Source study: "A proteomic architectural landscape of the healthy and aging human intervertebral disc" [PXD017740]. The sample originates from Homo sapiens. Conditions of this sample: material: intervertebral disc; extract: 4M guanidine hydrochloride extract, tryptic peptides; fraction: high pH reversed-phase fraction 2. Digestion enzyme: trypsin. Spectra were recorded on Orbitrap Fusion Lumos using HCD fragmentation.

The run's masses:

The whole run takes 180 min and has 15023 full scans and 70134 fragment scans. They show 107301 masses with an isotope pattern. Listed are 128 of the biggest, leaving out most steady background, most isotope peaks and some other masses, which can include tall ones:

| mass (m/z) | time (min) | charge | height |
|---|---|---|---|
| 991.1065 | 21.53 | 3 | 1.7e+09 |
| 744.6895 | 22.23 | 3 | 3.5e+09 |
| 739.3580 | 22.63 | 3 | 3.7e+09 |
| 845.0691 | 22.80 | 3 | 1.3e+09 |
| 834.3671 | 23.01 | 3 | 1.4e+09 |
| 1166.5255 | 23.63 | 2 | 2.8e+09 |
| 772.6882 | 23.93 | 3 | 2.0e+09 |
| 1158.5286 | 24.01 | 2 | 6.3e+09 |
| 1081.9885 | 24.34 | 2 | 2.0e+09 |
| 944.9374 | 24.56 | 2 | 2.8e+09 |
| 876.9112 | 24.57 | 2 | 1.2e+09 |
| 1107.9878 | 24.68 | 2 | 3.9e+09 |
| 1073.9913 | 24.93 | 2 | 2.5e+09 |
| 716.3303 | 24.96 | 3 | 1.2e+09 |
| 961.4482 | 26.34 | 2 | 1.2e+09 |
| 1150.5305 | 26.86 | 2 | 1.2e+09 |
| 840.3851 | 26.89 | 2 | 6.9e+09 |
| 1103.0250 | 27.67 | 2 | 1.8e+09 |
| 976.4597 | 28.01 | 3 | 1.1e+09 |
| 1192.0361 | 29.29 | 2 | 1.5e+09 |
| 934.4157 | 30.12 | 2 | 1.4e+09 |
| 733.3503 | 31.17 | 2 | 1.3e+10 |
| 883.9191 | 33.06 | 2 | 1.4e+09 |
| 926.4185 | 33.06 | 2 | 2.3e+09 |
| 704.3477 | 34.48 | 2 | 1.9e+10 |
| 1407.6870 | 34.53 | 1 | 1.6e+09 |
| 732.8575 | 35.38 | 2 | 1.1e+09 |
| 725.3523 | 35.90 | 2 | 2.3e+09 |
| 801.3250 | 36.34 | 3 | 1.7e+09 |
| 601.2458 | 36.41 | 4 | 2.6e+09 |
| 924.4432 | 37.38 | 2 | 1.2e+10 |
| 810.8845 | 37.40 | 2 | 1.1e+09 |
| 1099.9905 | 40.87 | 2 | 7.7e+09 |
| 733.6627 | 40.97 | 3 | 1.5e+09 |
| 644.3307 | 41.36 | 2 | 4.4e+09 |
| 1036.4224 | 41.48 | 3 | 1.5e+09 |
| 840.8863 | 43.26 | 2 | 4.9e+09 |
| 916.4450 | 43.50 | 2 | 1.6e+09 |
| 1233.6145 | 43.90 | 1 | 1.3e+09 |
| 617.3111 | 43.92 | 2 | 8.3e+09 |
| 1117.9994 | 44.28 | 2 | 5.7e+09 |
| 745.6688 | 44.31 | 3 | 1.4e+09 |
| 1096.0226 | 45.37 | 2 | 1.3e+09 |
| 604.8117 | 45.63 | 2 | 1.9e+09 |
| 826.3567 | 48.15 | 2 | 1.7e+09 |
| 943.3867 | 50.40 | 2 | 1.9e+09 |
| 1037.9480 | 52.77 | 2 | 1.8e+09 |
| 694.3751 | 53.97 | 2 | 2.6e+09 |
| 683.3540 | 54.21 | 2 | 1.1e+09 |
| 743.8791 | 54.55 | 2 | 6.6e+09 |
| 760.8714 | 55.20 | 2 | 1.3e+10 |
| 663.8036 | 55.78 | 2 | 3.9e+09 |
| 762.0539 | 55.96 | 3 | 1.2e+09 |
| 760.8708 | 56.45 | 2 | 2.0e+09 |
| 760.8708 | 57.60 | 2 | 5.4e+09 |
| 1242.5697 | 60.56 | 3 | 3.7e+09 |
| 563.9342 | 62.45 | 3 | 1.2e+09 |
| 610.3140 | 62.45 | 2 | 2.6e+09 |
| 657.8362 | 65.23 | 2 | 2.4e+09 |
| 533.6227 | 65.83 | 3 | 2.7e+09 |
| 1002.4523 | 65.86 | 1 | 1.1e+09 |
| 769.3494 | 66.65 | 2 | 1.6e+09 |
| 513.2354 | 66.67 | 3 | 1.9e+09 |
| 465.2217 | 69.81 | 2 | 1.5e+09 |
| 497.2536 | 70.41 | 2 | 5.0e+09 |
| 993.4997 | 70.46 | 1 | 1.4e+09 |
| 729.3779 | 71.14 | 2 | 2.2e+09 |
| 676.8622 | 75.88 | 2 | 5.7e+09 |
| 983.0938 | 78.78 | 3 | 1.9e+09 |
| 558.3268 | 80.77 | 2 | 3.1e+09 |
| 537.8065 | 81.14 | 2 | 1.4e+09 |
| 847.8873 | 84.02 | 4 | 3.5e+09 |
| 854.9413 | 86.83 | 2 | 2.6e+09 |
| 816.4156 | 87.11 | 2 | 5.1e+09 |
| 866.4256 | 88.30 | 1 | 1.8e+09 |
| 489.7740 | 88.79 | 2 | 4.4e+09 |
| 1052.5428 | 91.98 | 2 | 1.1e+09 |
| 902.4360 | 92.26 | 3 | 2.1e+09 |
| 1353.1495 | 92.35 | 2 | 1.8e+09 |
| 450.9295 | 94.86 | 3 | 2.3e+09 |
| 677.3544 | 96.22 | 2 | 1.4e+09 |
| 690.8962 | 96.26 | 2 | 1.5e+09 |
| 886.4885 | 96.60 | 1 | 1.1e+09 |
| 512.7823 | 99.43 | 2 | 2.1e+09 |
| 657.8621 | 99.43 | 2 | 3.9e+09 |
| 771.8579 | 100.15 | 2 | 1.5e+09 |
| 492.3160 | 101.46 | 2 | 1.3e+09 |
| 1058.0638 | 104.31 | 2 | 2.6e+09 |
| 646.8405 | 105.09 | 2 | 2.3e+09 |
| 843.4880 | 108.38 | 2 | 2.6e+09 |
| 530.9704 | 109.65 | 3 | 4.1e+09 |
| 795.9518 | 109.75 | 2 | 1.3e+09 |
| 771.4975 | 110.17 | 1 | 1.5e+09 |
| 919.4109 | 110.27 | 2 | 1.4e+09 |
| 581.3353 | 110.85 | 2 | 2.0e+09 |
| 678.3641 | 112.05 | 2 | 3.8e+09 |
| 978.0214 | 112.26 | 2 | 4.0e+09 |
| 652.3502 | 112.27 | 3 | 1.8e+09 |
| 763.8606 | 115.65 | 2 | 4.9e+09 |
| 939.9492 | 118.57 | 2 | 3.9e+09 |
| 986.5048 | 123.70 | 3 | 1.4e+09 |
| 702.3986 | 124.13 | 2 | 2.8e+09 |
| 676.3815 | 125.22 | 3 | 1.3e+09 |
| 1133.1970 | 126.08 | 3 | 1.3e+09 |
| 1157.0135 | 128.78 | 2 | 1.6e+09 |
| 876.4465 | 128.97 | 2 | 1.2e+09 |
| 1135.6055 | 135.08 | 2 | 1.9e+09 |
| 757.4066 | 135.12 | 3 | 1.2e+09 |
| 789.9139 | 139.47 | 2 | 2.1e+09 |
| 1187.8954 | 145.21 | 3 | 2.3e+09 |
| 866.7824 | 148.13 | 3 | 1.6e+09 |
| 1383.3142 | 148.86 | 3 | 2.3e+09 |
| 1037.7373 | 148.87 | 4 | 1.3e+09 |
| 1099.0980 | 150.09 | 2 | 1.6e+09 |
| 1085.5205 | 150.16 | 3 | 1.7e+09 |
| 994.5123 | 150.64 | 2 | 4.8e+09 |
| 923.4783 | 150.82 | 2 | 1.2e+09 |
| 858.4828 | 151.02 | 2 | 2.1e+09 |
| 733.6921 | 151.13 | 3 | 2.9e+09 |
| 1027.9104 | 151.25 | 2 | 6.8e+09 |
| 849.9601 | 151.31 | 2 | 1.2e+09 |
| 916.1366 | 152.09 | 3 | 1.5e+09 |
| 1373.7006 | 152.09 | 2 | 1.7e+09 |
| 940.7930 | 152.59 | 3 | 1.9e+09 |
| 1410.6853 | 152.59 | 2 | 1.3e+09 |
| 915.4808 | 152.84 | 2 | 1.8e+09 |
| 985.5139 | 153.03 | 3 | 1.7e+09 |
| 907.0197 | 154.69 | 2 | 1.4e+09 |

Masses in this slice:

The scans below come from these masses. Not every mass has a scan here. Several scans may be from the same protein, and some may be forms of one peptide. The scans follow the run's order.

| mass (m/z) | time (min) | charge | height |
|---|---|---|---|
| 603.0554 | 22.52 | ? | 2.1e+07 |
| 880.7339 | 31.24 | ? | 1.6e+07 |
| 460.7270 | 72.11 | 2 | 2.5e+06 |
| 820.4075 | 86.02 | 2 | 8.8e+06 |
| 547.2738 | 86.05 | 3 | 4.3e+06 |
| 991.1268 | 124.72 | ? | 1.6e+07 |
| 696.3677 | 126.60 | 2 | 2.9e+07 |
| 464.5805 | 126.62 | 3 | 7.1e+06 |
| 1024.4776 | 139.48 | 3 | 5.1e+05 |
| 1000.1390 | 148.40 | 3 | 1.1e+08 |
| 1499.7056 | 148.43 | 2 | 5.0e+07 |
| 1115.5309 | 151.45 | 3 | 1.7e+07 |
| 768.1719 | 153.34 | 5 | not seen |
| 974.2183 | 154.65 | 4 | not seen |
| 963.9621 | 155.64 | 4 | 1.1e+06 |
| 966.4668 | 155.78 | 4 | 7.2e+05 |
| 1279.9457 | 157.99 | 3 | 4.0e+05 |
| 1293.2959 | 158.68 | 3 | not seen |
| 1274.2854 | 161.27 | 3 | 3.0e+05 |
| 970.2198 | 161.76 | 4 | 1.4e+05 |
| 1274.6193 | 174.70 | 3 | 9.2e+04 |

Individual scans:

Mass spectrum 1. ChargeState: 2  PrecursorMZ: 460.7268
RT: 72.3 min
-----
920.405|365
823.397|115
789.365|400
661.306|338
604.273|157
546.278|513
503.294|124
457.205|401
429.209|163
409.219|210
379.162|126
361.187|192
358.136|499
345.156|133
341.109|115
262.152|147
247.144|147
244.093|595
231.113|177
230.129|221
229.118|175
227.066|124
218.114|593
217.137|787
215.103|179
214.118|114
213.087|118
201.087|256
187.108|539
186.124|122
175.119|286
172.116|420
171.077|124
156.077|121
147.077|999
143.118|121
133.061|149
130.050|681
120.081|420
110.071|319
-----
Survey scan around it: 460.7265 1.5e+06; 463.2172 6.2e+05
Ions assigned:
ion	m/z
y1	147.077
y2	218.114
b2	244.093
b3	358.136
b4	457.205
b5	604.273
y1-NH3	130.050
y2-NH3	201.087
b2-NH3	227.066
b3-NH3	341.109
a4	429.209
internal-NV-CO	186.124
internal-NV	214.118
internal-VF	247.144
internal-NVF	361.187
immonium F	120.081
Best candidate: DQNVFVAQ (confident, 99%)
Source protein: Collagen alpha-3(VI) chain (COL6A3, P12111)

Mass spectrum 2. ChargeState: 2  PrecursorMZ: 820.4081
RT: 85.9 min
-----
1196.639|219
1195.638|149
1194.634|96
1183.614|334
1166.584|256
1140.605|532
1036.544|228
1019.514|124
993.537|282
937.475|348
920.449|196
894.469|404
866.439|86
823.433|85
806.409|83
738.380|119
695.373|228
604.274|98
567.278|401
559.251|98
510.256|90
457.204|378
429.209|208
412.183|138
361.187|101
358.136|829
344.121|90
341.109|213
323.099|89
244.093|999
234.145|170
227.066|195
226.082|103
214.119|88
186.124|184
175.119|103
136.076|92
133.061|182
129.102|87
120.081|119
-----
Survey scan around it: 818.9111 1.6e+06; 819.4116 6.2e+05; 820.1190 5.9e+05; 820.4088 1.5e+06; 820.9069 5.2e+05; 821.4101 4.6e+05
Against scan 1, this peptide measures about 719.36 Da heavier. Shared peaks include that scan's b2, b3, b4 and b5. Moved by the same mass: that scan's y1 to 866.439 (y7 here), y2 to 937.475 (y8 here).
Ions assigned:
ion	m/z
y2	234.145
y4	510.256
y5	567.278
y6	738.380
y7	866.439
y8	937.475
y9	1036.544
y10	1183.614
b2	244.093
b3	358.136
b4	457.204
b5	604.274
y1-H2O	129.102
y8-NH3	920.449
y9-NH3	1019.514
y10-NH3	1166.584
b2-H2O	226.082
b2-NH3	227.066
b3-NH3	341.109
a4	429.209
internal-NV-CO	186.124
internal-NV	214.119
internal-NVF	361.187
immonium F	120.081
Best candidate: DQNVFVAQK(+43.01)GFESK (leaning, 80%)
Source protein: Collagen alpha-3(VI) chain (COL6A3, P12111), if the peptide is right

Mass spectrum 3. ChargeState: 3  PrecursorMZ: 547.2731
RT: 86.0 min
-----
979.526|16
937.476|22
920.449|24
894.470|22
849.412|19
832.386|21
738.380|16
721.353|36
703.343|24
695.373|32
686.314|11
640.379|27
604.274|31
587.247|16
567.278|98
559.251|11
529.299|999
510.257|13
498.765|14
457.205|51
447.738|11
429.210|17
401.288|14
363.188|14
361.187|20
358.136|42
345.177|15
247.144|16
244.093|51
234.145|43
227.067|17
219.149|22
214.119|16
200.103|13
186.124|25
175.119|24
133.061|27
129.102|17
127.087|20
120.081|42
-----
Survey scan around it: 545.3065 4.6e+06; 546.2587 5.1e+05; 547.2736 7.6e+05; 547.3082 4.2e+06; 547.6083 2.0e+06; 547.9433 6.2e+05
Against scan 1, this peptide measures about 719.36 Da heavier. The peaks in common include scan 1's b2, b3, b4 and b5. Moved by the same mass: scan 1's y2 to 937.476 (y8 here).
Ions assigned:
ion	m/z
y2	234.145
y3	363.188
y4	510.257
y5	567.278
y6	738.380
y8	937.476
b2	244.093
b3	358.136
b4	457.205
b5	604.274
b6	703.343
y1-H2O	129.102
y3-H2O	345.177
y6-NH3	721.353
y7-NH3	849.412
y8-NH3	920.449
b2-NH3	227.067
b5-NH3	587.247
b6-NH3	686.314
a4	429.210
internal-NVF	361.187
immonium F	120.081
Best candidate: DQNVFVAQK(+43.01)GFESK (fairly confident, 90%)
Source protein: Collagen alpha-3(VI) chain (COL6A3, P12111)

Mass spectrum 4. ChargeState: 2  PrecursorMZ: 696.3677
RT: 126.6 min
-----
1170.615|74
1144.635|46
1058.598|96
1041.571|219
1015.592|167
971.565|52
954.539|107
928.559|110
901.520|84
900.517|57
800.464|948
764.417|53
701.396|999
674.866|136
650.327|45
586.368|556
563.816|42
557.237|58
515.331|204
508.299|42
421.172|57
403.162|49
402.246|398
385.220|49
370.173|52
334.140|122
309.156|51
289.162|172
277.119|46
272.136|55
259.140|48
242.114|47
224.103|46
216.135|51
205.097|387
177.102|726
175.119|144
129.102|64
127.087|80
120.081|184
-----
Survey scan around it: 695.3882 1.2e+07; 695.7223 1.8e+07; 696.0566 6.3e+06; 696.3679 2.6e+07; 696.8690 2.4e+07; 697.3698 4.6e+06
Ions assigned:
ion	m/z
y1	175.119
y2	289.162
y3	402.246
y4	515.331
y5	586.368
y6	701.396
y7	800.464
y8	971.565
y9	1058.598
b2	205.097
b3	334.140
b4	421.172
y2-NH3	272.136
y3-NH3	385.220
y8-NH3	954.539
y9-NH3	1041.571
y10-NH3	1170.615
b4-H2O	403.162
a2	177.102
internal-SK(+43.01)	259.140
internal-FE	277.119
immonium F	120.081
Best candidate: GFESK(+43.01)VDAILNR (fairly confident, 90%)
Source protein: Collagen alpha-3(VI) chain (COL6A3, P12111)

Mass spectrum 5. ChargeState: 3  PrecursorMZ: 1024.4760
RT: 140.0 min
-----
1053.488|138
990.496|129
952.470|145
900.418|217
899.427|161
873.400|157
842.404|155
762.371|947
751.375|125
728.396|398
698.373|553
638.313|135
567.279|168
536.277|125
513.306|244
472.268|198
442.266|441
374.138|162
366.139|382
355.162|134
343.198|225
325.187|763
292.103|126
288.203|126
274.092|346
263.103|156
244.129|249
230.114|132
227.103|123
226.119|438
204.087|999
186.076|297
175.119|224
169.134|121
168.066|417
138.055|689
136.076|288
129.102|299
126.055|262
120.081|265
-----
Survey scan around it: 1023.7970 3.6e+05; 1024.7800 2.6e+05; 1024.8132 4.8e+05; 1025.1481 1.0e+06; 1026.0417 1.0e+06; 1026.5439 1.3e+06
Ions assigned:
ion	m/z
y4	536.277
y6	762.371
y8	1053.488
b2	244.129
b3	343.198
b4	442.266
b5	513.306
b7	728.396
y6-CH4SO	698.373
y7-NH3	873.400
b2-H2O	226.119
b3-H2O	325.187
b10-NH3	952.470
a1	129.102
internal-PE	227.103
internal-FD	263.103
internal-QPE	355.162
internal-PEM(+15.99)	374.138
internal-PSGPVE	567.279
immonium F	120.081
immonium Y	136.076
Best candidate: (+57.02)-VSVVANTPSGPVEAFDFDEYQPEM(+15.99)LEK (tentative, 40%)
Source protein: Collagen alpha-3(VI) chain (COL6A3, P12111), if the peptide is right

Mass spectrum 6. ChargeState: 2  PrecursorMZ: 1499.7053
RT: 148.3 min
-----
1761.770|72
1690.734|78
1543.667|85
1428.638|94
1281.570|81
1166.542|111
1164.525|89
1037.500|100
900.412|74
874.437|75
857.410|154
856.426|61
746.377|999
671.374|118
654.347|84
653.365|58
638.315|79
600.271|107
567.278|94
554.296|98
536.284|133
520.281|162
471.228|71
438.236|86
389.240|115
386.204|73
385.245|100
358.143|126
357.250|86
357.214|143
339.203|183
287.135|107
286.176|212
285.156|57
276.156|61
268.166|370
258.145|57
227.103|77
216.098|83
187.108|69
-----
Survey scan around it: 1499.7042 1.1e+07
Ions assigned:
ion	m/z
y2	276.156
y3	389.240
y4	520.281
y6	746.377
y7	874.437
y8	1037.500
y9	1166.542
y10	1281.570
y11	1428.638
y12	1543.667
y13	1690.734
y14	1761.770
y20++	1164.525
b2	187.108
b3	286.176
b4	385.245
b7	671.374
y2-H2O	258.145
y7-H2O	856.426
y7-NH3	857.410
b3-H2O	268.166
b7-H2O	653.365
b7-NH3	654.347
a4	357.250
internal-NT	216.098
internal-PE	227.103
internal-VAN	285.156
internal-ANT	287.135
internal-SVVA	357.214
internal-PEM	358.143
internal-VANT	386.204
internal-PSGPV	438.236
internal-PEML	471.228
internal-PSGPVE	567.278
internal-PEMLE	600.271
Best candidate: VSVVANTPSGPVEAFDFDEYQPEMLEK (confident, 99%)
Source protein: Collagen alpha-3(VI) chain (COL6A3, P12111)

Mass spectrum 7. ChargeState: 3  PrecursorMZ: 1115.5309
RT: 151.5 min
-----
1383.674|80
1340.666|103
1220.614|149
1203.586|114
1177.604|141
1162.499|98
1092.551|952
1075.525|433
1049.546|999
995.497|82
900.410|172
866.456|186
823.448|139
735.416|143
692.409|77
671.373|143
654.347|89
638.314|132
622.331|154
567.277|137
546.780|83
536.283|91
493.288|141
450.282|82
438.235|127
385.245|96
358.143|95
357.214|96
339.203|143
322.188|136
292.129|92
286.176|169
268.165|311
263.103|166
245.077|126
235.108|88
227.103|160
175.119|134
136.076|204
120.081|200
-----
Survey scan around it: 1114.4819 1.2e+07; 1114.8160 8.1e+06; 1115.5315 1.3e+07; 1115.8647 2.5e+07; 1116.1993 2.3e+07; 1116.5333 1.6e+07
Ions assigned:
ion	m/z
y1	175.119
y2	322.188
y3	493.288
y4	622.331
y5	735.416
y6	866.456
y7	995.497
y8	1092.551
y8++	546.780
y9	1220.614
y10	1383.674
b3	286.176
b4	385.245
b7	671.373
y8-NH3	1075.525
y9-NH3	1203.586
b3-H2O	268.165
b7-NH3	654.347
internal-PE	227.103
internal-FD-CO	235.108
internal-DE	245.077
internal-FD	263.103
internal-YQ	292.129
internal-SVVA	357.214
internal-PEM	358.143
internal-PSGPV	438.235
internal-PSGPVE	567.277
immonium F	120.081
immonium Y	136.076
Best candidate: VSVVANTPSGPVEAFDFDEYQPEMLEK(+43.01)FR (tentative, 40%)
Source protein: Collagen alpha-3(VI) chain (COL6A3, P12111), if the peptide is right

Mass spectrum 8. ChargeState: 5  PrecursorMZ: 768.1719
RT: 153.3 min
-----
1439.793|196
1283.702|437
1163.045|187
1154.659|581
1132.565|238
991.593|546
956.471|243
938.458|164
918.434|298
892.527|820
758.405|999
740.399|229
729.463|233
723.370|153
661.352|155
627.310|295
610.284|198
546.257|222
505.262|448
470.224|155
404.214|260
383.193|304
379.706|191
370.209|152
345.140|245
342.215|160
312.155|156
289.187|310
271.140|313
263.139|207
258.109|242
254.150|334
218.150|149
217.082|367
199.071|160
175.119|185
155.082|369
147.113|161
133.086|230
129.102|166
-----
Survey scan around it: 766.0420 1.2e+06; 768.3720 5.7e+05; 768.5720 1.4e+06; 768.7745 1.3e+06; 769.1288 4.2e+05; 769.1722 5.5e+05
Ions assigned:
ion	m/z
y1	147.113
y2	218.150
y3	289.187
y4	404.214
y5	505.262
y7	661.352
y8	758.405
y8++	379.706
y9	918.434
y11	1132.565
y21++	1163.045
b3	271.140
b4	370.209
b6	627.310
b7	740.399
b9	956.471
b6-NH3	610.284
b7-NH3	723.370
b9-H2O	938.458
a2	129.102
a4	342.215
internal-PG	155.082
internal-SE-H2O	199.071
internal-SE	217.082
internal-PGV	254.150
internal-QE	258.109
internal-SEQ	345.140
internal-PGVTD	470.224
Best candidate: VGNVQELSELSEQVLETLHDAM(+15.99)HETLC(+57.02)PGVTDAAK (fairly confident, 90%)
Source protein: Collagen alpha-3(VI) chain (COL6A3, P12111)

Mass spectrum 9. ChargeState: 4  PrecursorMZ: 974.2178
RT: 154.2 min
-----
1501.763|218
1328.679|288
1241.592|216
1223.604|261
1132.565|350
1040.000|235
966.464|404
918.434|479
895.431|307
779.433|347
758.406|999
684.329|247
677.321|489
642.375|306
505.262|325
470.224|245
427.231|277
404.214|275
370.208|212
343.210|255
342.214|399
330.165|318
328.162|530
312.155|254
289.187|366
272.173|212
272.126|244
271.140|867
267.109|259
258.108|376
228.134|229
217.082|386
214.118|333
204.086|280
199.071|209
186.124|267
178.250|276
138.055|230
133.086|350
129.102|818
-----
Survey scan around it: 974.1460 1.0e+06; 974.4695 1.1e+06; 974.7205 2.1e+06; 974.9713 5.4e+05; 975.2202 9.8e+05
Ions assigned:
ion	m/z
y3	289.187
y4	404.214
y5	505.262
y8	758.406
y9	918.434
y11	1132.565
b2	214.118
b3	328.162
b4	427.231
b6	684.329
a1	129.102
a2	186.124
internal-DAA	258.108
internal-GNV	271.140
internal-ELS-H2O	312.155
internal-ELS	330.165
internal-PGVTD	470.224
Best candidate: (+57.02)-VGNVQELSELSEQVLETLHDAM(+15.99)HETLC(+57.02)PGVTDAAK (doubtful, 35%)
Source protein: Collagen alpha-3(VI) chain (COL6A3, P12111), if the peptide is right

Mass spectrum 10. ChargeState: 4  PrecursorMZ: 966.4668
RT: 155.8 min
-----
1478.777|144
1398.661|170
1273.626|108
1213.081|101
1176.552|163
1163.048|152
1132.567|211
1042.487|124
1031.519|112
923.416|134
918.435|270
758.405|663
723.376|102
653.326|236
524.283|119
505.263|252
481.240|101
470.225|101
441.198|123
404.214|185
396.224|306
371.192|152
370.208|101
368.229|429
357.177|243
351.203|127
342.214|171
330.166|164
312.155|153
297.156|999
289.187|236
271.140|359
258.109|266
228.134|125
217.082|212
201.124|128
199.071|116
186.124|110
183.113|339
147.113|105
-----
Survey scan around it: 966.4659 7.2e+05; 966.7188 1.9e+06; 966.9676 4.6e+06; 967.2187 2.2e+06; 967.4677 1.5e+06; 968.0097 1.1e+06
Ions assigned:
ion	m/z
y1	147.113
y3	289.187
y4	404.214
y5	505.263
y8	758.405
y9	918.435
y10	1031.519
y11	1132.567
y13	1398.661
y21++	1163.048
b2	183.113
b3	297.156
b4	396.224
b5	524.283
b6	653.326
y2-NH3	201.124
y8-NH3++	371.192
a4	368.229
internal-SE-H2O	199.071
internal-SE	217.082
internal-VQ	228.134
internal-QE	258.109
internal-GNV	271.140
internal-ELS-H2O	312.155
internal-ELS	330.166
internal-VQE	357.177
internal-PGVTD	470.225
internal-ETLH	481.240
Best candidate: (+26.02)-VGNVQELSELSEQVLETLHDAM(+15.99)HETLC(+57.02)PGVTDAAK (doubtful, 35%)
Source protein: Collagen alpha-3(VI) chain (COL6A3, P12111), if the peptide is right

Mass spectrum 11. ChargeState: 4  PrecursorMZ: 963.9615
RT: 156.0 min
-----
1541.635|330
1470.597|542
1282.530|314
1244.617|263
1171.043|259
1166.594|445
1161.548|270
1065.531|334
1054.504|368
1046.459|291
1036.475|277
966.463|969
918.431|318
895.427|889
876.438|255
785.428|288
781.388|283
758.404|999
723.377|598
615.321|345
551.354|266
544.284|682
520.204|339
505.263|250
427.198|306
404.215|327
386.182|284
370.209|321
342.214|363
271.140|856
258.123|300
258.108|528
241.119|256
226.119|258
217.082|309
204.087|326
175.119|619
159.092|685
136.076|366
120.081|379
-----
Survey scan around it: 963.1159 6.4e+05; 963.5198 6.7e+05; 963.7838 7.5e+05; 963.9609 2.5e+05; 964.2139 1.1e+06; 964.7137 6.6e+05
Ions assigned:
ion	m/z
y4	404.215
y5	505.263
y8	758.404
y9	918.431
y21++	1171.043
y26+++	966.463
b3	271.140
b4	370.209
a4	342.214
internal-DAA	258.108
Best candidate: VGNVQELSELSEQVLETLH(+15.99)DAM(+15.99)HETLC(+57.02)PGVTDAAK (doubtful, 15%); alternatively VGNVQELSELSEQVLETLHDAM(+15.99)H(+15.99)ETLC(+57.02)PGVTDAAK (doubtful, 15%)
These differ only in where the modification sits.
Source protein: Collagen alpha-3(VI) chain (COL6A3, P12111), if the peptide is right

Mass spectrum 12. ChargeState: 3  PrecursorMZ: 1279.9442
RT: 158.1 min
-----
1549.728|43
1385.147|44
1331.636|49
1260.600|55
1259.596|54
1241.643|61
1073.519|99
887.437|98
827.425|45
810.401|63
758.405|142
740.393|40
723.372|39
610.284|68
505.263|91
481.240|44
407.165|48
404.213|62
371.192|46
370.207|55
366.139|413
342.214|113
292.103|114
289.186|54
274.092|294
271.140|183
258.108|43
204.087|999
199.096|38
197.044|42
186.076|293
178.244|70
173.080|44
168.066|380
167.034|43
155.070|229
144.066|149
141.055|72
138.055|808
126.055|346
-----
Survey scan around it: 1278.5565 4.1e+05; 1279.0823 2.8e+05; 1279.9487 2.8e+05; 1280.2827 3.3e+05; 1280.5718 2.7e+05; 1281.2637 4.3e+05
Against scan 8, the neutral mass is about 0.99 Da heavier. Shared peaks include that scan's b3, b4, b7, y3, y4, y5 and y8.
Ions assigned:
ion	m/z
y3	289.186
y4	404.213
y5	505.263
y8	758.405
y25++	1385.147
y28++	1549.728
b3	271.140
b4	370.207
b7	740.393
b8	827.425
y8-NH3++	371.192
b5-NH3	481.240
b6-NH3	610.284
b7-NH3	723.372
b8-NH3	810.401
a4	342.214
Best candidate: VGNVQELSELSEQ(+0.98)VLETLHDAM(+15.99)HETLC(+57.02)PGVTDAAK (tentative, 60%)
Source protein: Collagen alpha-3(VI) chain (COL6A3, P12111), if the peptide is right

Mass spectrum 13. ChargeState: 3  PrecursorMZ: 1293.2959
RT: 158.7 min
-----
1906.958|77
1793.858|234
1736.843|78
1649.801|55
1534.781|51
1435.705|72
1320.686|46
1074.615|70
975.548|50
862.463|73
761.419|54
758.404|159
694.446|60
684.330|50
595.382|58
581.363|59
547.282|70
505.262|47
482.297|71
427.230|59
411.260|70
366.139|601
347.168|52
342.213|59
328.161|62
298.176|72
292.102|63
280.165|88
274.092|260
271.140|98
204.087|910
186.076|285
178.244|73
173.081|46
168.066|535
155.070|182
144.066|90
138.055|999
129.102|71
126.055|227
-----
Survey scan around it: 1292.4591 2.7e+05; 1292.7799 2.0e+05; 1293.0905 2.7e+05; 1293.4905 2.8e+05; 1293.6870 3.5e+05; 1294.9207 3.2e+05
Ions assigned: -
Best candidate: no reliable match

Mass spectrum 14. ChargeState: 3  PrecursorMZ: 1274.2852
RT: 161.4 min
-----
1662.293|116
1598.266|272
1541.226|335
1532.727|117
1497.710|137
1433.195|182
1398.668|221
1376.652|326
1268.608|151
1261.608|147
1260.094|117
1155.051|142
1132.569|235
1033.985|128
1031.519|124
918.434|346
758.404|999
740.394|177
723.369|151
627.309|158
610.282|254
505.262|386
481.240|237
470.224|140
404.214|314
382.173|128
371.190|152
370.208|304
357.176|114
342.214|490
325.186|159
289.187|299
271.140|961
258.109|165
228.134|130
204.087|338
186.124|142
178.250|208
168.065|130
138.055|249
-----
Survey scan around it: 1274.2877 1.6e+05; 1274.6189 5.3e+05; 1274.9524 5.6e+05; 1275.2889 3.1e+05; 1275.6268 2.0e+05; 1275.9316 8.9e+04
Against scan 8, the neutral mass is about 15.99 Da lighter. Shared peaks include that scan's b6, b7, y3, y4, y5, y8, y9 and y11. Shifted by that mass, divided by the ion's charge: scan 8's y21++ to 1155.051.
Ions assigned:
ion	m/z
y3	289.187
y4	404.214
y5	505.262
y8	758.404
y9	918.434
y10	1031.519
y11	1132.569
y12	1261.608
y13	1398.668
y19++	1033.985
y21++	1155.051
y23++	1268.608
y25++	1376.652
y26++	1433.195
y27++	1497.710
y28++	1541.226
y30++	1662.293
b3	271.140
b4	370.208
b6	627.309
b7	740.394
y8-NH3++	371.190
y23-NH3++	1260.094
y28-NH3++	1532.727
b5-NH3	481.240
b6-NH3	610.282
b7-NH3	723.369
a4	342.214
internal-VQ	228.134
internal-QE	258.109
internal-VQE	357.176
internal-PGVTD	470.224
Best candidate: VGNVQELSELSEQVLETLHDAMHETLC(+57.02)PGVTDAAK (confident, 99%)
Source protein: Collagen alpha-3(VI) chain (COL6A3, P12111)

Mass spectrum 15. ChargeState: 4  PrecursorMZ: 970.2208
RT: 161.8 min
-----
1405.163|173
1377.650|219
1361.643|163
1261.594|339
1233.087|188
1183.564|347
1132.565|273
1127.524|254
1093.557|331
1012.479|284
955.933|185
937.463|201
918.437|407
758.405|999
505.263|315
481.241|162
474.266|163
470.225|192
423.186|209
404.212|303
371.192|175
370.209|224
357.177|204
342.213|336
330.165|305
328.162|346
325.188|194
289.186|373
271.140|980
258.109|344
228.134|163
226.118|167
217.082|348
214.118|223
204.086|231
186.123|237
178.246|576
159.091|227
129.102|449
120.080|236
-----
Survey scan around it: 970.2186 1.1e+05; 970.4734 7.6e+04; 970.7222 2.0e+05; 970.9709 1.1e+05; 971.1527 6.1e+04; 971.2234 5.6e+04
Ions assigned:
ion	m/z
y3	289.186
y4	404.212
y5	505.263
y8	758.405
y9	918.437
y11	1132.565
y12	1261.594
y21++	1183.564
y22++	1233.087
y24++	1361.643
y25++	1405.163
y30+++	1127.524
b3	271.140
b4	370.209
y8-NH3++	371.192
b5-NH3	481.241
a2	129.102
a4	342.213
internal-NV-CO	186.123
internal-NV	214.118
internal-SE	217.082
internal-VQ	228.134
internal-QE	258.109
internal-ELS	330.165
internal-VQE	357.177
internal-PGVTD	470.225
Best candidate: VGNVQELSELSEQVLETLHDAMH(+57.02)ETLC(+57.02)PGVTDAAK (doubtful, 15%); alternatively VGNVQELSELSEQVLETLH(+57.02)DAMHETLC(+57.02)PGVTDAAK (doubtful, 15%)
These differ only in where the modification sits.
Source protein: Collagen alpha-3(VI) chain (COL6A3, P12111), if the peptide is right

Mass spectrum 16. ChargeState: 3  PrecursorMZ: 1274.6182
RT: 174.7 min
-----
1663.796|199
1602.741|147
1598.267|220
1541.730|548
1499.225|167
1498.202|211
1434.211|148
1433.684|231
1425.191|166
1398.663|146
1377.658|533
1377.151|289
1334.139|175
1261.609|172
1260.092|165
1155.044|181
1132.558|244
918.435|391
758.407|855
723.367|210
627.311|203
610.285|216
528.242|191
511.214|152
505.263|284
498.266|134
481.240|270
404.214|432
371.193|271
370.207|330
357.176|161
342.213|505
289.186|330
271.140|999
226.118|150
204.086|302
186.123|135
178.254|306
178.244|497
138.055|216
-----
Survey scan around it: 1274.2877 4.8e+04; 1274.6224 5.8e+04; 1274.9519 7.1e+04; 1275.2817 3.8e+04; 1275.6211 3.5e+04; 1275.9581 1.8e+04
Against scan 14, this peptide measures about 1.00 Da heavier. Recurring here: that scan's y4, y5, y8, y9, y11, y12, y13 and y21++. Moved by the same mass, divided by the ion's charge: that scan's y25++ to 1377.151, y26++ to 1433.684, y27++ to 1498.202, y28++ to 1541.730.
Ions assigned:
ion	m/z
y3	289.186
y4	404.214
y5	505.263
y8	758.407
y9	918.435
y11	1132.558
y12	1261.609
y13	1398.663
y21++	1155.044
y25++	1377.151
y26++	1433.684
y27++	1498.202
y28++	1541.730
y29++	1598.267
b3	271.140
b4	370.207
b5	498.266
b6	627.311
y8-NH3++	371.193
y23-H2O++	1260.092
y26-NH3++	1425.191
b5-NH3	481.240
b6-NH3	610.285
b7-NH3	723.367
a4	342.213
internal-VQE	357.176
y25++ isotope	1377.658
Best candidate: VGNVQELSELSEQ(+0.98)VLETLHDAMHETLC(+57.02)PGVTDAAK (leaning, 80%)
Source protein: Collagen alpha-3(VI) chain (COL6A3, P12111), if the peptide is right

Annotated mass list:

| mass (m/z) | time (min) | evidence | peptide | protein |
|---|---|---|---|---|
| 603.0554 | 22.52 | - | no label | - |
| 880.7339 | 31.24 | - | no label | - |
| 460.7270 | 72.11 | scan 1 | DQNVFVAQ | COL6A3 |
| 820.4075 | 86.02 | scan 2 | DQNVFVAQK(+43.01)GFESK (uncertain) | COL6A3, if the peptide is right |
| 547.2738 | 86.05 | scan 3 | DQNVFVAQK(+43.01)GFESK | COL6A3 |
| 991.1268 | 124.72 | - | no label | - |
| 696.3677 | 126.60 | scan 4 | GFESK(+43.01)VDAILNR | COL6A3 |
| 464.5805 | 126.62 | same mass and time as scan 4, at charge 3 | GFESK(+43.01)VDAILNR | COL6A3 |
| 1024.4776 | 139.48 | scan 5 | (+57.02)-VSVVANTPSGPVEAFDFDEYQPEM(+15.99)LEK (only a guess) | COL6A3, if the peptide is right |
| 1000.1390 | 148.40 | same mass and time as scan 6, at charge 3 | VSVVANTPSGPVEAFDFDEYQPEMLEK | COL6A3 |
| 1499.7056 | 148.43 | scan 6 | VSVVANTPSGPVEAFDFDEYQPEMLEK | COL6A3 |
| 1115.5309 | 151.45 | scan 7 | VSVVANTPSGPVEAFDFDEYQPEMLEK(+43.01)FR (only a guess) | COL6A3, if the peptide is right |
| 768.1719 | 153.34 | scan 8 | VGNVQELSELSEQVLETLHDAM(+15.99)HETLC(+57.02)PGVTDAAK | COL6A3 |
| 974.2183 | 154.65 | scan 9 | (+57.02)-VGNVQELSELSEQVLETLHDAM(+15.99)HETLC(+57.02)PGVTDAAK (only a guess) | COL6A3, if the peptide is right |
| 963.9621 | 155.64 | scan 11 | VGNVQELSELSEQVLETLH(+15.99)DAM(+15.99)HETLC(+57.02)PGVTDAAK (only a guess) | COL6A3, if the peptide is right |
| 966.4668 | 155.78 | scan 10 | (+26.02)-VGNVQELSELSEQVLETLHDAM(+15.99)HETLC(+57.02)PGVTDAAK (only a guess) | COL6A3, if the peptide is right |
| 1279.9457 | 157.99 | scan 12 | VGNVQELSELSEQ(+0.98)VLETLHDAM(+15.99)HETLC(+57.02)PGVTDAAK (uncertain) | COL6A3, if the peptide is right |
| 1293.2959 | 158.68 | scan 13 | no label | - |
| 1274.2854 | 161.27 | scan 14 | VGNVQELSELSEQVLETLHDAMHETLC(+57.02)PGVTDAAK | COL6A3 |
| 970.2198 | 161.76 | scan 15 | VGNVQELSELSEQVLETLHDAMH(+57.02)ETLC(+57.02)PGVTDAAK (only a guess) | COL6A3, if the peptide is right |
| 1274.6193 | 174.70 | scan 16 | VGNVQELSELSEQ(+0.98)VLETLHDAMHETLC(+57.02)PGVTDAAK (uncertain) | COL6A3, if the peptide is right |

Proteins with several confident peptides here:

- Scans 1, 3, 4, 6, 8 and 14: 5 peptides of Collagen alpha-3(VI) chain (COL6A3, P12111). These scans cover residues 1799-1833, 1848-1868 and 1887-1913 of its 3177 residues. Scans 2, 5, 7, 9, 10, 11, 12, 15 and 16 may belong here too.